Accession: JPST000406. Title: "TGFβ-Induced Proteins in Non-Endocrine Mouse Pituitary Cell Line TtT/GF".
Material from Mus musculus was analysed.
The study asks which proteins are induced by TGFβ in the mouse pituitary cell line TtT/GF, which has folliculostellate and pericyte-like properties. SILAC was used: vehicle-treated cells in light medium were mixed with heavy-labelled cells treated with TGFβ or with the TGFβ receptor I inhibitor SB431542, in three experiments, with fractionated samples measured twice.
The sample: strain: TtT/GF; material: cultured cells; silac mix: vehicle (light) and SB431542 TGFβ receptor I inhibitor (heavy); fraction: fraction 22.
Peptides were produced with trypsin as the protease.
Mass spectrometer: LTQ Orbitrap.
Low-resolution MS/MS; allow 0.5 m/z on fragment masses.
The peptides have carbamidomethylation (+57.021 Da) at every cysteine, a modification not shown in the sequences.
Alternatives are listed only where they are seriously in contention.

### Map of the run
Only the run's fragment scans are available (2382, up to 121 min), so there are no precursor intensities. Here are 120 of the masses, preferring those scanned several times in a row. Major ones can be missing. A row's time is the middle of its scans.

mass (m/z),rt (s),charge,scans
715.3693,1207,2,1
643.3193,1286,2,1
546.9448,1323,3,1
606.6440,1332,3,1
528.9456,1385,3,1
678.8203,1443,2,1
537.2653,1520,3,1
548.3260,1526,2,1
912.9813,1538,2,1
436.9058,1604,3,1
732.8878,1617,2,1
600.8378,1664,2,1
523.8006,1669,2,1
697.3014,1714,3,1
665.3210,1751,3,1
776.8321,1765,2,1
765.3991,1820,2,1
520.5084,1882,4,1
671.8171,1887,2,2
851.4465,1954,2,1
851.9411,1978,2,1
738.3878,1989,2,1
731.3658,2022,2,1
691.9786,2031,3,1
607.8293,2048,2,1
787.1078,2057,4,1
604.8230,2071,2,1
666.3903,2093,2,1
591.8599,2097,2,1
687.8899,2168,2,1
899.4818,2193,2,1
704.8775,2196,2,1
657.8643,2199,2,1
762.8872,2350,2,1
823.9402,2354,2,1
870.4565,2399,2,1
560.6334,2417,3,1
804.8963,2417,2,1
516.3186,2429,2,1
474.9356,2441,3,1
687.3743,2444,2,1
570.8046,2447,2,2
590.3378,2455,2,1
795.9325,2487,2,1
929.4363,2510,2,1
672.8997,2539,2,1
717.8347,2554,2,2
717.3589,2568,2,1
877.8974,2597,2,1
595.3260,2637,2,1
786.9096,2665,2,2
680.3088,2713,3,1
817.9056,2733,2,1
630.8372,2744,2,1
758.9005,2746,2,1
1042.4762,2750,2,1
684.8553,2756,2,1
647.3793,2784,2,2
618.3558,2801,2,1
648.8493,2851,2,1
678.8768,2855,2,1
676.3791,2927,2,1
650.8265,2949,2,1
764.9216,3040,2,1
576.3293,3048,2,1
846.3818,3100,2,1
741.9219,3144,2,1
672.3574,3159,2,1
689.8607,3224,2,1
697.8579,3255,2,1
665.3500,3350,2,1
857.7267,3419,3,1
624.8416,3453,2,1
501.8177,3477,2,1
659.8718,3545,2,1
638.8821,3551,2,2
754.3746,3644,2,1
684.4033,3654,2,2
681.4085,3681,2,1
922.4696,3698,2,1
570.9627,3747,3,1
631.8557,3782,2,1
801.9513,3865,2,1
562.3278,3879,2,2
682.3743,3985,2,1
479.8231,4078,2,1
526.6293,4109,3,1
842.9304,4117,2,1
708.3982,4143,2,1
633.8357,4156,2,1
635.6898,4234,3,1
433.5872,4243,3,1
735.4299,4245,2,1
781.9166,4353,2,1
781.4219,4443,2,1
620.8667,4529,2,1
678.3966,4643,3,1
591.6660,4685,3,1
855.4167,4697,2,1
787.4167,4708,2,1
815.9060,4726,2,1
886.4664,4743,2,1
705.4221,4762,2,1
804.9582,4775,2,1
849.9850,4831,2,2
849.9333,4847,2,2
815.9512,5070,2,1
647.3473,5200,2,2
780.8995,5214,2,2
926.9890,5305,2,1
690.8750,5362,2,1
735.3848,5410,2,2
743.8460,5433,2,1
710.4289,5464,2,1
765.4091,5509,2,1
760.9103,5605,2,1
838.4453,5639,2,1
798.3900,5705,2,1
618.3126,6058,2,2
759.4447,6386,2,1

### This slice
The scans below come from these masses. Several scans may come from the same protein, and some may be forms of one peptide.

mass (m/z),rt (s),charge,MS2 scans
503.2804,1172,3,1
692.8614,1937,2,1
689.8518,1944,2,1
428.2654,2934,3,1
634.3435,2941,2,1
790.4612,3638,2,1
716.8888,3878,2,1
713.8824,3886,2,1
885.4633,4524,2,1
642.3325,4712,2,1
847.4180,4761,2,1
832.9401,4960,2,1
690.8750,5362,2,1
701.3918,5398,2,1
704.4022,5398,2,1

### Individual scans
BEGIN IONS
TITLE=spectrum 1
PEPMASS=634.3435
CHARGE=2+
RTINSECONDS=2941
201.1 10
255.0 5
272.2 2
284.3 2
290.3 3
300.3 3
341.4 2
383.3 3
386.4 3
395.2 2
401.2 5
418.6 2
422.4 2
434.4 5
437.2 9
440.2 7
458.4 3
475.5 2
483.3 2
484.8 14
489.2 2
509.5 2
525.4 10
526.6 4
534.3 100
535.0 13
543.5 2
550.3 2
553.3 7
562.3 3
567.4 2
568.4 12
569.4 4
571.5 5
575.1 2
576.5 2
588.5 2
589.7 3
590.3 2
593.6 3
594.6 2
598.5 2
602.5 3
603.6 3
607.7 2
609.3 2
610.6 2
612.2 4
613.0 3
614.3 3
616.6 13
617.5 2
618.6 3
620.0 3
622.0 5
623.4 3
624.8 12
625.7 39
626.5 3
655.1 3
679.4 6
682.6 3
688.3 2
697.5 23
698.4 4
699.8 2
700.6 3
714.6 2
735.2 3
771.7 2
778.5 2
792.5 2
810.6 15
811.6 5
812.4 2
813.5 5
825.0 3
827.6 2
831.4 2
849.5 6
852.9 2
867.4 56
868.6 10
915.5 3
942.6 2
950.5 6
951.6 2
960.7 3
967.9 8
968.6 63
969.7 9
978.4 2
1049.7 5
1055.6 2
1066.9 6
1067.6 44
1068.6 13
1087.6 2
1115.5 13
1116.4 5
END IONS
Top candidate: TVVTGIEMFHK[Label:13C(6)]
Est. probability: 0.99
From: Elongation factor Tu, mitochondrial (Tufm, Q8BFR5)
Peaks accounted for: 201.1 b2, 290.3 y2, 300.3 b3, 383.3 b4-H2O, 401.2 b4, 437.2 y3, 440.2 b5-H2O, 458.4 b5, 484.8 y8^2, 525.4 y9-H2O^2, 534.3 y9^2, 553.3 b6-H2O, 568.4 y4, 569.4 y4 iso1, 571.5 b6, 625.7 parent-H2O^2, 679.4 y5-H2O, 697.5 y5, 698.4 y5 iso1, 700.6 b7, 810.6 y6, 811.6 y6 iso1, 813.5 b8-H2O, 831.4 b8, 849.5 y7-H2O, 867.4 y7, 960.7 b9-H2O, 968.6 y8, 969.7 y8 iso1, 1049.7 y9-H2O, 1067.6 y9, 1068.6 y9 iso1, 1115.5 b10, 1116.4 b10 iso1

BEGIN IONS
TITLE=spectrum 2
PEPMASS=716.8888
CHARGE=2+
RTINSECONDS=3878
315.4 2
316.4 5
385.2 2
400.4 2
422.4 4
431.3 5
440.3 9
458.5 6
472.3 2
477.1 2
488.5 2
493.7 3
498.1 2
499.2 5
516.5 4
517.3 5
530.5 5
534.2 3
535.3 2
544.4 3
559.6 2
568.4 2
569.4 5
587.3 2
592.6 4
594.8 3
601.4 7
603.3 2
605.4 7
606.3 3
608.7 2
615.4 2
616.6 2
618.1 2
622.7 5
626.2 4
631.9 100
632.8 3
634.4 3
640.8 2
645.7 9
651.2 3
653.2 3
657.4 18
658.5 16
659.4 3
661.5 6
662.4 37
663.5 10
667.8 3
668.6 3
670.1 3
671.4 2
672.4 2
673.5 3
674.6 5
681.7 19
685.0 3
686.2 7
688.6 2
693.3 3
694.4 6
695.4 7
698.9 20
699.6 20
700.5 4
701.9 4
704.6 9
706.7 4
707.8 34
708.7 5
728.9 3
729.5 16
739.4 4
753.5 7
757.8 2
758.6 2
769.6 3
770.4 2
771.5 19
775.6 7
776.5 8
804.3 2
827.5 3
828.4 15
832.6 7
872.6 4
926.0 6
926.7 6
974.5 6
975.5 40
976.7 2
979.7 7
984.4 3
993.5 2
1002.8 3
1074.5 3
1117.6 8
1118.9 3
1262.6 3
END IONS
Top candidate: LGSTVFVANLDYK[Label:13C(6)]
Est. probability: 0.99
From: Heterogeneous nuclear ribonucleoprotein M (Hnrnpm, Q9D0E1)
Peaks accounted for: 316.4 y2, 431.3 y3, 440.3 b5-H2O, 458.5 b5, 544.4 y4, 605.4 b6, 606.3 b6 iso1, 631.9 y11^2, 704.6 b7, 707.8 parent-H2O^2, 729.5 y6, 775.6 b8, 828.4 y7, 872.6 b9-NH3, 975.5 y8, 976.7 y8 iso1, 1002.8 b10, 1117.6 b11

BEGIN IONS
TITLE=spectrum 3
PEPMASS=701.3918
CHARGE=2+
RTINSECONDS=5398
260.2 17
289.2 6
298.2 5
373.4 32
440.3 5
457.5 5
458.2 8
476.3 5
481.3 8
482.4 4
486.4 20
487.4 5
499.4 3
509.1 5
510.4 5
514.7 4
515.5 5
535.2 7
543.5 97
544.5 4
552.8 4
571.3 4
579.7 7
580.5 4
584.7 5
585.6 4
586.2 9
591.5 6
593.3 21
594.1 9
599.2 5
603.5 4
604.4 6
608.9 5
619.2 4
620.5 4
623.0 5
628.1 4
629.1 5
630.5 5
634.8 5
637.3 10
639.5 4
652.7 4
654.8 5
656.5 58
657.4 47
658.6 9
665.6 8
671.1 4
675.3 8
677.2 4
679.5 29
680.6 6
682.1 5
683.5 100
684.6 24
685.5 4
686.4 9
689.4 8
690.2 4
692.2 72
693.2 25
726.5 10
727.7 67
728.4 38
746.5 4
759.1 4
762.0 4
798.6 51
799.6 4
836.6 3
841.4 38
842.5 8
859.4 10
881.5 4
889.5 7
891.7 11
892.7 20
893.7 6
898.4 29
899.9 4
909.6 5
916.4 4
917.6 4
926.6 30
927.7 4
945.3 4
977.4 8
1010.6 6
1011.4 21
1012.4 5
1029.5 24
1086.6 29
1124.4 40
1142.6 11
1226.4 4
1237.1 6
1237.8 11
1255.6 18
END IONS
Top candidate: ESVCQAALGLILK
Est. probability: 0.99
From: Methylcrotonoyl-CoA carboxylase subunit alpha, mitochondrial (Mccc1, Q99MR8)
Peaks accounted for: 260.2 y2, 298.2 b3-H2O, 373.4 y3, 458.2 b4-H2O, 476.3 b4, 486.4 y4, 487.4 y4 iso1, 543.5 y5, 544.5 y5 iso1, 586.2 b5-H2O, 593.3 y11^2, 604.4 b5, 639.5 y6-NH3, 656.5 y6, 675.3 b6, 692.2 parent-H2O^2, 727.7 y7, 798.6 y8, 799.6 y8 iso1, 841.4 b8-H2O, 842.5 b8-H2O iso1, 859.4 b8, 898.4 b9-H2O, 909.6 y9-NH3, 916.4 b9, 926.6 y9, 927.7 y9 iso1, 1029.5 b10, 1086.6 y10, 1142.6 b11, 1255.6 b12

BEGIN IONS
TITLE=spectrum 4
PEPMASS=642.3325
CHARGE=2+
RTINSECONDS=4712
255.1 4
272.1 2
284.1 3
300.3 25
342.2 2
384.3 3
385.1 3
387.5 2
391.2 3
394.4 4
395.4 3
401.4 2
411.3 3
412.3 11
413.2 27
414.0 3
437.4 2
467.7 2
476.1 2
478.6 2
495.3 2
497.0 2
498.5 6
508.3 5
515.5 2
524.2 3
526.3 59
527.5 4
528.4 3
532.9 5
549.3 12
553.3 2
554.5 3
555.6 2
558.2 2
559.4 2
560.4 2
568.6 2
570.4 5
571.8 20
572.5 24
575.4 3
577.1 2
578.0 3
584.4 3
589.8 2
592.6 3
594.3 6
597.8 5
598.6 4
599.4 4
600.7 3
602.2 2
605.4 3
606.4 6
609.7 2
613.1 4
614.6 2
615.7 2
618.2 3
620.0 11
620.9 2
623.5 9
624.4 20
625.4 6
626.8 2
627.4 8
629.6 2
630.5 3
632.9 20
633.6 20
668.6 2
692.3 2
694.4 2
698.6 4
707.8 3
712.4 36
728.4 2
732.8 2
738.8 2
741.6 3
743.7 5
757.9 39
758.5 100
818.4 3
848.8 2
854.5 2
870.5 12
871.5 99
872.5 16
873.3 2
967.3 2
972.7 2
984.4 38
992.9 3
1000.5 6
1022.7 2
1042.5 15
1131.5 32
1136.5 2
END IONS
Top candidate: DALLLWCQMK[Label:13C(6)]
Est. probability: 0.99
From: Spectrin beta chain, non-erythrocytic 1 (Sptbn1, Q62261) (or a close relative)
Peaks accounted for: 284.1 y2, 300.3 b3, 412.3 y3, 413.2 b4, 414.0 b4 iso1, 508.3 b5-H2O, 526.3 b5, 549.3 y8^2, 572.5 y4, 633.6 parent-H2O^2, 694.4 b6-H2O, 712.4 b6, 758.5 y5, 871.5 y6, 984.4 y7, 1000.5 b8, 1131.5 b9

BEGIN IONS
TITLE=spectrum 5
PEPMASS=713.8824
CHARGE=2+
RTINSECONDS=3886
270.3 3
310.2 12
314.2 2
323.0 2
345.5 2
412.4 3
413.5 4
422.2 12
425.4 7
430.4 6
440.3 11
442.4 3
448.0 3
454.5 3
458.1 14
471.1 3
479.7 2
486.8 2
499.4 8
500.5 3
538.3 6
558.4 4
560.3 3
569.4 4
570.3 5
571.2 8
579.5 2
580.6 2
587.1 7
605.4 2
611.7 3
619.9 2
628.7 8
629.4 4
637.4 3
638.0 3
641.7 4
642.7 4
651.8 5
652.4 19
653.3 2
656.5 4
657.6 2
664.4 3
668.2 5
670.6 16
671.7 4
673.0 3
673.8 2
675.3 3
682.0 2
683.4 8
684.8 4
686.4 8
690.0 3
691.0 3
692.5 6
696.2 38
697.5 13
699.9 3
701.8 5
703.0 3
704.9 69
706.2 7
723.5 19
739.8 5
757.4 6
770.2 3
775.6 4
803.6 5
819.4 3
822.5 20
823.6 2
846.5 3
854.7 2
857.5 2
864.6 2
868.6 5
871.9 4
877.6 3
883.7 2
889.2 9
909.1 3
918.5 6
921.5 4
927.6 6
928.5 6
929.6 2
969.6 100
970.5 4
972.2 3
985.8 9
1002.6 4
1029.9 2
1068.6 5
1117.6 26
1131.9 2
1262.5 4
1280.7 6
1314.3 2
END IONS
Against scan 2, this peptide measures about 6.01 Da lighter. Recurring here: scan 2's b5, b6, b8, b10 and b11. Shifted by that mass: that scan's y2 to 310.2, y3 to 425.4, y4 to 538.3, y6 to 723.5, y7 to 822.5.
Top candidate: LGSTVFVANLDYK
Est. probability: 0.99
From: Heterogeneous nuclear ribonucleoprotein M (Hnrnpm, Q9D0E1)
Peaks accounted for: 310.2 y2, 425.4 y3, 430.4 a5, 440.3 b5-H2O, 458.1 b5, 538.3 y4, 605.4 b6, 652.4 y5, 653.3 y5 iso1, 686.4 b7-H2O, 704.9 parent-H2O^2, 723.5 y6, 757.4 b8-H2O, 775.6 b8, 822.5 y7, 823.6 y7 iso1, 969.6 y8, 970.5 y8 iso1, 1002.6 b10, 1068.6 y9, 1117.6 b11, 1280.7 b12

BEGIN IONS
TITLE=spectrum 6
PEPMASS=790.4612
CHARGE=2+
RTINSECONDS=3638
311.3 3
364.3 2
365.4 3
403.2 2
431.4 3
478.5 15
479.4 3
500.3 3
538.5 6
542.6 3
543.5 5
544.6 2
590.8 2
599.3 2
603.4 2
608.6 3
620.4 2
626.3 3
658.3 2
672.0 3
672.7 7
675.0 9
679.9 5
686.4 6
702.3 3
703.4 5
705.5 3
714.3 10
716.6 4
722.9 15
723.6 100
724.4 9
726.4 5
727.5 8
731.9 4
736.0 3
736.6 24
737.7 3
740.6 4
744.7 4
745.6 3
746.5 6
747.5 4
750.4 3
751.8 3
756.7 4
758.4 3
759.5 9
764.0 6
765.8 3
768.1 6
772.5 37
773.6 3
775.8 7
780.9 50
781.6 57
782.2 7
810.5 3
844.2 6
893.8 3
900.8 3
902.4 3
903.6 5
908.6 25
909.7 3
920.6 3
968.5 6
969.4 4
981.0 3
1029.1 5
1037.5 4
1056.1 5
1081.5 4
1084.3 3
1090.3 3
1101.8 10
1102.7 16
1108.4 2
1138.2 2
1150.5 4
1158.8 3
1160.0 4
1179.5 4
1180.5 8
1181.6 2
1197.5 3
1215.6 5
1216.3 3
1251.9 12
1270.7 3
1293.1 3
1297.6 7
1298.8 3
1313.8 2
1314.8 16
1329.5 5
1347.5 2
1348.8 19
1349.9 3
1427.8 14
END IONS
Top candidate: K[Label:13C(6)]PPTLEPSMDIVLK[Label:13C(6)]
Est. probability: 0.99
From: Ribosome-binding protein 1 (Rrbp1, Q99PL5)
Peaks accounted for: 311.3 b3-H2O, 365.4 y3, 478.5 y4, 479.4 y4 iso1, 543.5 b5, 675.0 y12^2, 723.6 y13^2, 781.6 parent-H2O^2, 908.6 y8, 909.7 y8 iso1, 1102.7 b10, 1215.6 b11, 1251.9 y11, 1314.8 b12, 1348.8 y12, 1349.9 y12 iso1, 1427.8 b13

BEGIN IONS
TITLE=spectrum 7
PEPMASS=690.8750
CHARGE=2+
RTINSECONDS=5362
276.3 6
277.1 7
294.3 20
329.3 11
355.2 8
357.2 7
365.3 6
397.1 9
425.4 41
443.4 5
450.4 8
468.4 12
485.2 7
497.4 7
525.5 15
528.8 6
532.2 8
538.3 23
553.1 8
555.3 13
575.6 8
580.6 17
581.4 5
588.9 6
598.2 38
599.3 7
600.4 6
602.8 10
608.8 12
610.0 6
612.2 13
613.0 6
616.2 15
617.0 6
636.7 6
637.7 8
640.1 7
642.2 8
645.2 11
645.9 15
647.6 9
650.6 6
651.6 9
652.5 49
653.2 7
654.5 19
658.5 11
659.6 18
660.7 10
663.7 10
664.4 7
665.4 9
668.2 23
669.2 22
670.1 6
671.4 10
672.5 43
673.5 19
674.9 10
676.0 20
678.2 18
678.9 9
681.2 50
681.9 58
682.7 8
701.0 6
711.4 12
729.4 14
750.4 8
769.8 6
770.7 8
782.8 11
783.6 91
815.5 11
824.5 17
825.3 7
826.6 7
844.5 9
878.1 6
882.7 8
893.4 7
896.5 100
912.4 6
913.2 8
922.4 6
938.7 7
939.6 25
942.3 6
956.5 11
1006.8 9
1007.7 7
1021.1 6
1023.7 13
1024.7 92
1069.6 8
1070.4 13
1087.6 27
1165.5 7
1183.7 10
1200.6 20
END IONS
Top candidate: GEGLQLMNLMLR[Label:13C(6)]
Est. probability: 0.99
From: Beta-catenin-like protein 1 (Ctnnbl1, Q9CWL8)
Peaks accounted for: 276.3 y2-H2O, 294.3 y2, 329.3 a4, 357.2 b4, 425.4 y3, 468.4 b5-NH3, 485.2 b5, 538.3 y4, 598.2 b6 or y10^2, 652.5 y5, 681.9 parent-H2O^2, 711.4 b7-H2O, 729.4 b7, 783.6 y6, 826.6 b8-NH3, 896.5 y7, 938.7 b9-H2O, 939.6 b9-NH3, 956.5 b9, 1024.7 y8, 1069.6 b10-H2O, 1087.6 b10, 1183.7 b11-NH3, 1200.6 b11

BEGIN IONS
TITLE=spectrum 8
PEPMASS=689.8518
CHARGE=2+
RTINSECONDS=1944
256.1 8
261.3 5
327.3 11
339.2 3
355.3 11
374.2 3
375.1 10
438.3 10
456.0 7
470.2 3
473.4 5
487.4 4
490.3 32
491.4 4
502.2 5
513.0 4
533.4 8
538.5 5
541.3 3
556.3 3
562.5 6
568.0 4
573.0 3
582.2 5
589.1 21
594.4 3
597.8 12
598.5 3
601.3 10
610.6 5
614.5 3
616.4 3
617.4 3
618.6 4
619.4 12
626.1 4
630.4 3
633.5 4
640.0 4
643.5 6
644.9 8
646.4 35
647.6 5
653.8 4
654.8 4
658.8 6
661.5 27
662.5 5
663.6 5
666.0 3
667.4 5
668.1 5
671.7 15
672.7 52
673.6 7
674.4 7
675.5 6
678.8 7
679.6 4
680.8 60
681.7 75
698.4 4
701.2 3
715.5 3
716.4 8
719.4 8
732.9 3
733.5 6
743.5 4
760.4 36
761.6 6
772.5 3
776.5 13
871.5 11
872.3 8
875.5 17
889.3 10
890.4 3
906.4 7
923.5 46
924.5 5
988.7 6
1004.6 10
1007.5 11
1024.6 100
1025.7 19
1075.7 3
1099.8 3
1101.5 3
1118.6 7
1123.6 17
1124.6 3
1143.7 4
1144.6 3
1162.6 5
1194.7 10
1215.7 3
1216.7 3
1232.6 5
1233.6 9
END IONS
Top candidate: LAAVTYNGVDNNK
Est. probability: 0.99
From: Septin-7 (Septin7, O55131)
Peaks accounted for: 256.1 b3, 261.3 y2, 327.3 a4, 355.3 b4, 375.1 y3, 438.3 b5-H2O, 490.3 y4, 491.4 y4 iso1, 597.8 y11^2, 601.3 b6-H2O, 619.4 b6, 646.4 y6, 680.8 parent-H2O^2, 715.5 b7-H2O, 716.4 b7-NH3, 733.5 b7, 760.4 y7, 761.6 y7 iso1, 772.5 b8-H2O, 871.5 b9-H2O, 923.5 y8, 924.5 y8 iso1, 1004.6 b10, 1007.5 y9-NH3, 1024.6 y9, 1025.7 y9 iso1, 1101.5 b11-NH3, 1118.6 b11, 1123.6 y10, 1124.6 y10 iso1, 1194.7 y11, 1215.7 b12-NH3, 1216.7 b12-NH3 iso1, 1232.6 b12

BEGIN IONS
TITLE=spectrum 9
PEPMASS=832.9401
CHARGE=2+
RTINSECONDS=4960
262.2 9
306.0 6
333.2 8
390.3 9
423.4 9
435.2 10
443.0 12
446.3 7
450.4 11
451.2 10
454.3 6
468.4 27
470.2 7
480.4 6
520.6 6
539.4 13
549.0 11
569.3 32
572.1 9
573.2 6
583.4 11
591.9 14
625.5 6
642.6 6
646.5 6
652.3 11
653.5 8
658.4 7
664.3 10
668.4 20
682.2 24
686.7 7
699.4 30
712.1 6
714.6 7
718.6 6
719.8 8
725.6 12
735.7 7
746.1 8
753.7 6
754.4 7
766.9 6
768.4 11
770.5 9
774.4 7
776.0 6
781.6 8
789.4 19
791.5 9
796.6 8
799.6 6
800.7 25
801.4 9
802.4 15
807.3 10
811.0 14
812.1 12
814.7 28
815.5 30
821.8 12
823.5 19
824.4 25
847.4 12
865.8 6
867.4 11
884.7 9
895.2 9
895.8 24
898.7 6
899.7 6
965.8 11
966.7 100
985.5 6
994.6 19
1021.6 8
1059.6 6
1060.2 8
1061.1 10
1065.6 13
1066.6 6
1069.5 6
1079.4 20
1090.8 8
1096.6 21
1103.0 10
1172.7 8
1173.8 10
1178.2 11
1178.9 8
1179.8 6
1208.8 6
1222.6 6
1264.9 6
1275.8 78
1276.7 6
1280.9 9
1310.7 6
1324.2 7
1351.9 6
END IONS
Top candidate: DNCPLVANLVTSSLR[Label:13C(6)]
Est. probability: 0.99
From: DNA polymerase delta catalytic subunit (Pold1, P52431)
Peaks accounted for: 390.3 b3, 450.4 y4-H2O, 468.4 y4, 470.2 b4-NH3, 569.3 y5, 583.4 b5-NH3, 668.4 y6, 682.2 b6-NH3, 699.4 b6, 718.6 y13^2, 770.5 b7, 781.6 y7, 867.4 b8-NH3, 966.7 y9, 1065.6 y10, 1066.6 y10 iso1, 1096.6 b10, 1178.9 y11, 1179.8 y11 iso1, 1275.8 y12, 1276.7 y12 iso1

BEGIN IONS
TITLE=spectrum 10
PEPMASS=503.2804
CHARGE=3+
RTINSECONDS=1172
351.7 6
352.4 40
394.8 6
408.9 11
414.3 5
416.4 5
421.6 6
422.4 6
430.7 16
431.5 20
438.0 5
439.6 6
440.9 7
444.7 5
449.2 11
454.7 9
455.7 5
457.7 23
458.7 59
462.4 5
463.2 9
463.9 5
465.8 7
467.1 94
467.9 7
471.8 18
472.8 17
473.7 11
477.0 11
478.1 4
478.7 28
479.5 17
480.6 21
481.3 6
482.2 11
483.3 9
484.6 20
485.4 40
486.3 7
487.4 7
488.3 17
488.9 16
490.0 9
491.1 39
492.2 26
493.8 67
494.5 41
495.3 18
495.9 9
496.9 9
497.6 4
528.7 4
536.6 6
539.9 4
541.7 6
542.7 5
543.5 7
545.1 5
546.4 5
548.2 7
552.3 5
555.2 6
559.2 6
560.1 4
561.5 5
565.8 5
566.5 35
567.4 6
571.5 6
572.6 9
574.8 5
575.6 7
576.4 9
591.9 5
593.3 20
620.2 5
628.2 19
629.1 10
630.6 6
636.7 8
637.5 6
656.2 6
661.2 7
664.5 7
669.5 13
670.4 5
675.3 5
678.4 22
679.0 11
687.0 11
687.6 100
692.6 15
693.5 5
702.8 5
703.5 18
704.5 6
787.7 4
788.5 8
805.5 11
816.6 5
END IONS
Top candidate: K[Label:13C(6)]TQNDVLHAENVK[Label:13C(6)]
Est. probability: 0.99
From: Radixin (Rdx, P26043)
Peaks accounted for: 352.4 y6^2, 408.9 y7^2, 458.7 y8^2 or y12^3, 471.8 b8^2, 566.5 y5, 567.4 y5 iso1, 576.4 b5-NH3, 593.3 b5, 678.4 b12^2 or y12-H2O^2, 687.6 y12^2, 692.6 b6, 693.5 b6 iso1, 703.5 y6, 704.5 y6 iso1, 805.5 b7, 816.6 y7

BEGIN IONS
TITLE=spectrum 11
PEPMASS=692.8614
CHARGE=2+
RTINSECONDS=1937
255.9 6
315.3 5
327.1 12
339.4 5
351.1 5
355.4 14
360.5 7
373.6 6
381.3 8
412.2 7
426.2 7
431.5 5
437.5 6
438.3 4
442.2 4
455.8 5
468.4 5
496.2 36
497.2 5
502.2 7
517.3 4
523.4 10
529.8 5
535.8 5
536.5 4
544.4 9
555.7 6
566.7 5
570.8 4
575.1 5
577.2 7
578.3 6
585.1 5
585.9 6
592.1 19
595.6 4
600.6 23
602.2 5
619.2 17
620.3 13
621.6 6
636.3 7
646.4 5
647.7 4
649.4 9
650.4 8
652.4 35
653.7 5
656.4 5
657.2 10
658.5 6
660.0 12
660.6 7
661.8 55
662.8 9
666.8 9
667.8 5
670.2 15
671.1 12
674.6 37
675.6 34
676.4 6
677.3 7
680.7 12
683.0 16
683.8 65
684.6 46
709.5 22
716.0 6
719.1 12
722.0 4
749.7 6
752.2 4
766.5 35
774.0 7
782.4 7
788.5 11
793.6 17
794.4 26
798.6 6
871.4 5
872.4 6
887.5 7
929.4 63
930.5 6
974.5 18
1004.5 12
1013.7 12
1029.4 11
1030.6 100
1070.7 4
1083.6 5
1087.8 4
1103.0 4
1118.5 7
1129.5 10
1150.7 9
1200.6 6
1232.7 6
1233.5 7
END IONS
Relative to scan 8, this peptide measures about 6.02 Da heavier. Shared peaks include that scan's b4, b6, b10, b11 and b12. Shifted by that mass: scan 8's y3 to 381.3, y4 to 496.2, y6 to 652.4, y7 to 766.5, y8 to 929.4.
Top candidate: LAAVTYNGVDNNK[Label:13C(6)]
Est. probability: 0.99
From: Septin-7 (Septin7, O55131)
Peaks accounted for: 327.1 y6^2 or a4, 355.4 b4, 381.3 y3, 496.2 y4, 497.2 y4 iso1, 619.2 b6, 652.4 y6, 683.8 parent-H2O^2, 766.5 y7, 872.4 b9-NH3, 929.4 y8, 930.5 y8 iso1, 1004.5 b10, 1030.6 y9, 1118.5 b11, 1129.5 y10, 1200.6 y11, 1232.7 b12

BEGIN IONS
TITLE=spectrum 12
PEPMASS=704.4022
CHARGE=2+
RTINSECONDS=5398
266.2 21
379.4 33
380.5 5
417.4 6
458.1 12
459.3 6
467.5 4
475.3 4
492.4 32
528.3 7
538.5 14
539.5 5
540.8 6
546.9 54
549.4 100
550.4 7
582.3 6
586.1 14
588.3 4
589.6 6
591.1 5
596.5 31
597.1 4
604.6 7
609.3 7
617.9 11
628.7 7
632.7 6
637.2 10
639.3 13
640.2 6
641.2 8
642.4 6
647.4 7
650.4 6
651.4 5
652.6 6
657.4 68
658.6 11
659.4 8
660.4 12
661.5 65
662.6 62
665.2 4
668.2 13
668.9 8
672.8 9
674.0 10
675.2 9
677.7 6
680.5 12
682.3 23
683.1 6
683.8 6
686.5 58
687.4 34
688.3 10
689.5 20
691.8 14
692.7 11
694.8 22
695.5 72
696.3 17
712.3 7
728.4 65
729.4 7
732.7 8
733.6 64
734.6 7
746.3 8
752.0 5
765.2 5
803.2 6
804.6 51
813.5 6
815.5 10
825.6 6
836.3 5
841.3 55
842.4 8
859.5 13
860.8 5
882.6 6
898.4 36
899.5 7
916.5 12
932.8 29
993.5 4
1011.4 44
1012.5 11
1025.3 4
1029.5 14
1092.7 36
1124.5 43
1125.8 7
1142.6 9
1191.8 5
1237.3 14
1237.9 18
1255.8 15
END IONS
Compared with scan 3, the neutral mass is about 6.02 Da heavier. Recurring here: that scan's b8, b9, b10, b11 and b12. Moved by the same mass: scan 3's y2 to 266.2, y3 to 379.4, y4 to 492.4, y5 to 549.4, y6 to 662.6.
Top candidate: ESVCQAALGLILK[Label:13C(6)]
Est. probability: 0.99
From: Methylcrotonoyl-CoA carboxylase subunit alpha, mitochondrial (Mccc1, Q99MR8)
Peaks accounted for: 266.2 y2, 379.4 y3, 380.5 y3 iso1, 475.3 y4-NH3, 492.4 y4, 546.9 y10^2, 549.4 y5, 550.4 y5 iso1, 596.5 y11^2, 647.4 a6, 657.4 b6-H2O, 662.6 y6, 695.5 parent-H2O^2, 728.4 b7-H2O, 733.6 y7, 734.6 y7 iso1, 746.3 b7, 804.6 y8, 859.5 b8, 916.5 b9, 932.8 y9, 1029.5 b10, 1092.7 y10, 1142.6 b11, 1191.8 y11, 1255.8 b12

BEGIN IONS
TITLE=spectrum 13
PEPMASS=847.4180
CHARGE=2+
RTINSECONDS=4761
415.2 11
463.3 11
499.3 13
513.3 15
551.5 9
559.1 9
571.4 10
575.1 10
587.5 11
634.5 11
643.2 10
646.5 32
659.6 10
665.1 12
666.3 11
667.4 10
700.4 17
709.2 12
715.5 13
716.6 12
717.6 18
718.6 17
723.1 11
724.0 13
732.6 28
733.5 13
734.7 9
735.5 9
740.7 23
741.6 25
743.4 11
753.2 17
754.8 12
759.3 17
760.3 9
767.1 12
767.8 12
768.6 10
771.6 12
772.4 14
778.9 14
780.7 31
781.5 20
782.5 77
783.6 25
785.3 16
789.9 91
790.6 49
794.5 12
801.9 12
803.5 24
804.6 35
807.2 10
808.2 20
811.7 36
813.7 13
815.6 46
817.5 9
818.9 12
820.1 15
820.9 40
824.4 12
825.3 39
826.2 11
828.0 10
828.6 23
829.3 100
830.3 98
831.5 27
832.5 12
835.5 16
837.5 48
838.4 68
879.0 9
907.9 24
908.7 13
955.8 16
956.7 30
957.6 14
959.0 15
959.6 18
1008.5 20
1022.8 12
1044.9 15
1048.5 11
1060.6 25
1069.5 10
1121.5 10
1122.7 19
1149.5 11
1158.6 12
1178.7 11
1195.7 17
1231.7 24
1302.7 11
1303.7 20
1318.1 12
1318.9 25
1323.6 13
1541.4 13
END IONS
Top candidate: DPYSGNTISLFQAM[Oxidation]K[Label:13C(6)]
Est. probability: 0.90
From: Plectin (Plec, Q9QXS1)
Peaks accounted for: 463.3 b4, 499.3 y4, 634.5 b6, 646.5 y5, 735.5 b7, 741.6 y13^2 or y6-H2O, 759.3 y6, 760.3 y6 iso1, 789.9 y14^2, 838.4 parent-H2O^2, 959.6 y8, 1048.5 b10, 1060.6 y9, 1195.7 b11, 1231.7 y11, 1318.9 y12, 1323.6 b12

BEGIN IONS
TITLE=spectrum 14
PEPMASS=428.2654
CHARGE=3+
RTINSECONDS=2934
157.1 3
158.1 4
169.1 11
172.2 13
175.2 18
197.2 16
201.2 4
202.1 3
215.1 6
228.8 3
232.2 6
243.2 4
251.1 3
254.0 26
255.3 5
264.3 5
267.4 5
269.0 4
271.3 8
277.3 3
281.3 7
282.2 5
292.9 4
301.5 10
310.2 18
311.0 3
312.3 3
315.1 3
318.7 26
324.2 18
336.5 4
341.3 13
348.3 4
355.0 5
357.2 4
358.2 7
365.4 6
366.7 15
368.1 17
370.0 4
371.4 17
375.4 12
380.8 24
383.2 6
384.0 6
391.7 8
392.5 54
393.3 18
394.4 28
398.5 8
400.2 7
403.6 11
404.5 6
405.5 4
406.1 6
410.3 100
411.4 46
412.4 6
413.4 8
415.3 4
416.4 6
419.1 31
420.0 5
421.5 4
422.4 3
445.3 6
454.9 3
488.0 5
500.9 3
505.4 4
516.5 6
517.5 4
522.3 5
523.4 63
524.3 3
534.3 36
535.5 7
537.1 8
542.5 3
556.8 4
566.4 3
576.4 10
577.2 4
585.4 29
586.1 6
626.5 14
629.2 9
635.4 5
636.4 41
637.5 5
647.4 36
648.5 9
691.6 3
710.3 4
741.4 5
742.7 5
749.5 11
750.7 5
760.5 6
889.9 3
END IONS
Top candidate: LPHSVLLEIQK[Label:13C(6)]
Est. probability: 0.99
From: Phosphoserine aminotransferase (Psat1, Q99K85)
Peaks accounted for: 318.7 y5^2, 324.2 b6^2, 348.3 b3, 375.4 y6^2, 380.8 b7^2, 394.4 y3, 523.4 y4, 524.3 y4 iso1, 534.3 b5, 576.4 y10-H2O^2, 585.4 y10^2, 636.4 y5, 637.5 y5 iso1, 647.4 b6, 648.5 b6 iso1, 749.5 y6, 760.5 b7

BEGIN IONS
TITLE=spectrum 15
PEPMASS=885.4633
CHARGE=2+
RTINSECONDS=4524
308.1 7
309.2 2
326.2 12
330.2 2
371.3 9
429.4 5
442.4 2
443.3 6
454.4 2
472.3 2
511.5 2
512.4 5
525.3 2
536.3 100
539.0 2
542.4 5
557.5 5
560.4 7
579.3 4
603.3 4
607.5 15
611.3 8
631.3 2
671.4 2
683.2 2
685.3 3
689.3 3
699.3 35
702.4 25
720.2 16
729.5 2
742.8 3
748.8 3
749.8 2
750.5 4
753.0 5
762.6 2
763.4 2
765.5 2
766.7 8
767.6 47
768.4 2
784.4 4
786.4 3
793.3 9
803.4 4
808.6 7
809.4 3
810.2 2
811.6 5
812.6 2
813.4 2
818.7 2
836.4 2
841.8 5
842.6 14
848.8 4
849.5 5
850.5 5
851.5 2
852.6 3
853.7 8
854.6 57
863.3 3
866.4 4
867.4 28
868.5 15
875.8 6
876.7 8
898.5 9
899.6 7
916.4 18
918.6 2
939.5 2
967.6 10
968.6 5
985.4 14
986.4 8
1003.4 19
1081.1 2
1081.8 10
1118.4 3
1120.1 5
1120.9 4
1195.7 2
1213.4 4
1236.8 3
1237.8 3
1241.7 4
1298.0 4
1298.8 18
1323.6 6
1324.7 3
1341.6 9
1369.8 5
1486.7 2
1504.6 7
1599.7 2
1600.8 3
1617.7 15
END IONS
Top candidate: ALTDAGCNLSPLQYIK[Label:13C(6)]
Est. probability: 0.99
From: Sec1 family domain-containing protein 1 (Scfd1, Q8BRF7)
Peaks accounted for: 429.4 y3, 685.3 y12^2, 689.3 b7, 742.8 y13^2, 750.5 y6-NH3, 767.6 y6, 768.4 y6 iso1, 793.3 y14^2, 803.4 b8, 836.4 y7-H2O, 854.6 y7, 876.7 parent-H2O^2, 898.5 b9-H2O, 916.4 b9, 967.6 y8, 968.6 y8 iso1, 985.4 b10-H2O, 1003.4 b10, 1081.8 y9, 1195.7 b12-H2O, 1241.7 y10, 1298.8 y11, 1323.6 b13-H2O, 1341.6 b13, 1486.7 b14-H2O, 1504.6 b14, 1600.8 b15-NH3, 1617.7 b15

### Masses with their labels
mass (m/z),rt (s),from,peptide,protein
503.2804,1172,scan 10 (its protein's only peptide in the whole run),K[Label:13C(6)]TQNDVLHAENVK[Label:13C(6)],Rdx (rests on one peptide)
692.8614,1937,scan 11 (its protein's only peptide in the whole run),LAAVTYNGVDNNK[Label:13C(6)],Septin7 (rests on one peptide)
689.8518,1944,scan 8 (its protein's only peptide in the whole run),LAAVTYNGVDNNK,Septin7 (rests on one peptide)
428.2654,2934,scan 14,LPHSVLLEIQK[Label:13C(6)],Psat1
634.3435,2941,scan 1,TVVTGIEMFHK[Label:13C(6)],Tufm
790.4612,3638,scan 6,K[Label:13C(6)]PPTLEPSMDIVLK[Label:13C(6)],Rrbp1
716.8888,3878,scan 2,LGSTVFVANLDYK[Label:13C(6)],Hnrnpm
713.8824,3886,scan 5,LGSTVFVANLDYK,Hnrnpm
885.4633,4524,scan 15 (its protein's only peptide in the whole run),ALTDAGCNLSPLQYIK[Label:13C(6)],Scfd1 (rests on one peptide)
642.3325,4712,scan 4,DALLLWCQMK[Label:13C(6)],Sptbn1 (or a close relative)
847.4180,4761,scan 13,DPYSGNTISLFQAM[Oxidation]K[Label:13C(6)],Plec
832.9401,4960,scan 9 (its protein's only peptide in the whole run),DNCPLVANLVTSSLR[Label:13C(6)],Pold1 (rests on one peptide)
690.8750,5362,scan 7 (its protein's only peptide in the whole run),GEGLQLMNLMLR[Label:13C(6)],Ctnnbl1 (rests on one peptide)
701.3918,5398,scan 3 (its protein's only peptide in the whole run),ESVCQAALGLILK,Mccc1 (rests on one peptide)
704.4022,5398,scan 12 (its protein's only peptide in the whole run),ESVCQAALGLILK[Label:13C(6)],Mccc1 (rests on one peptide)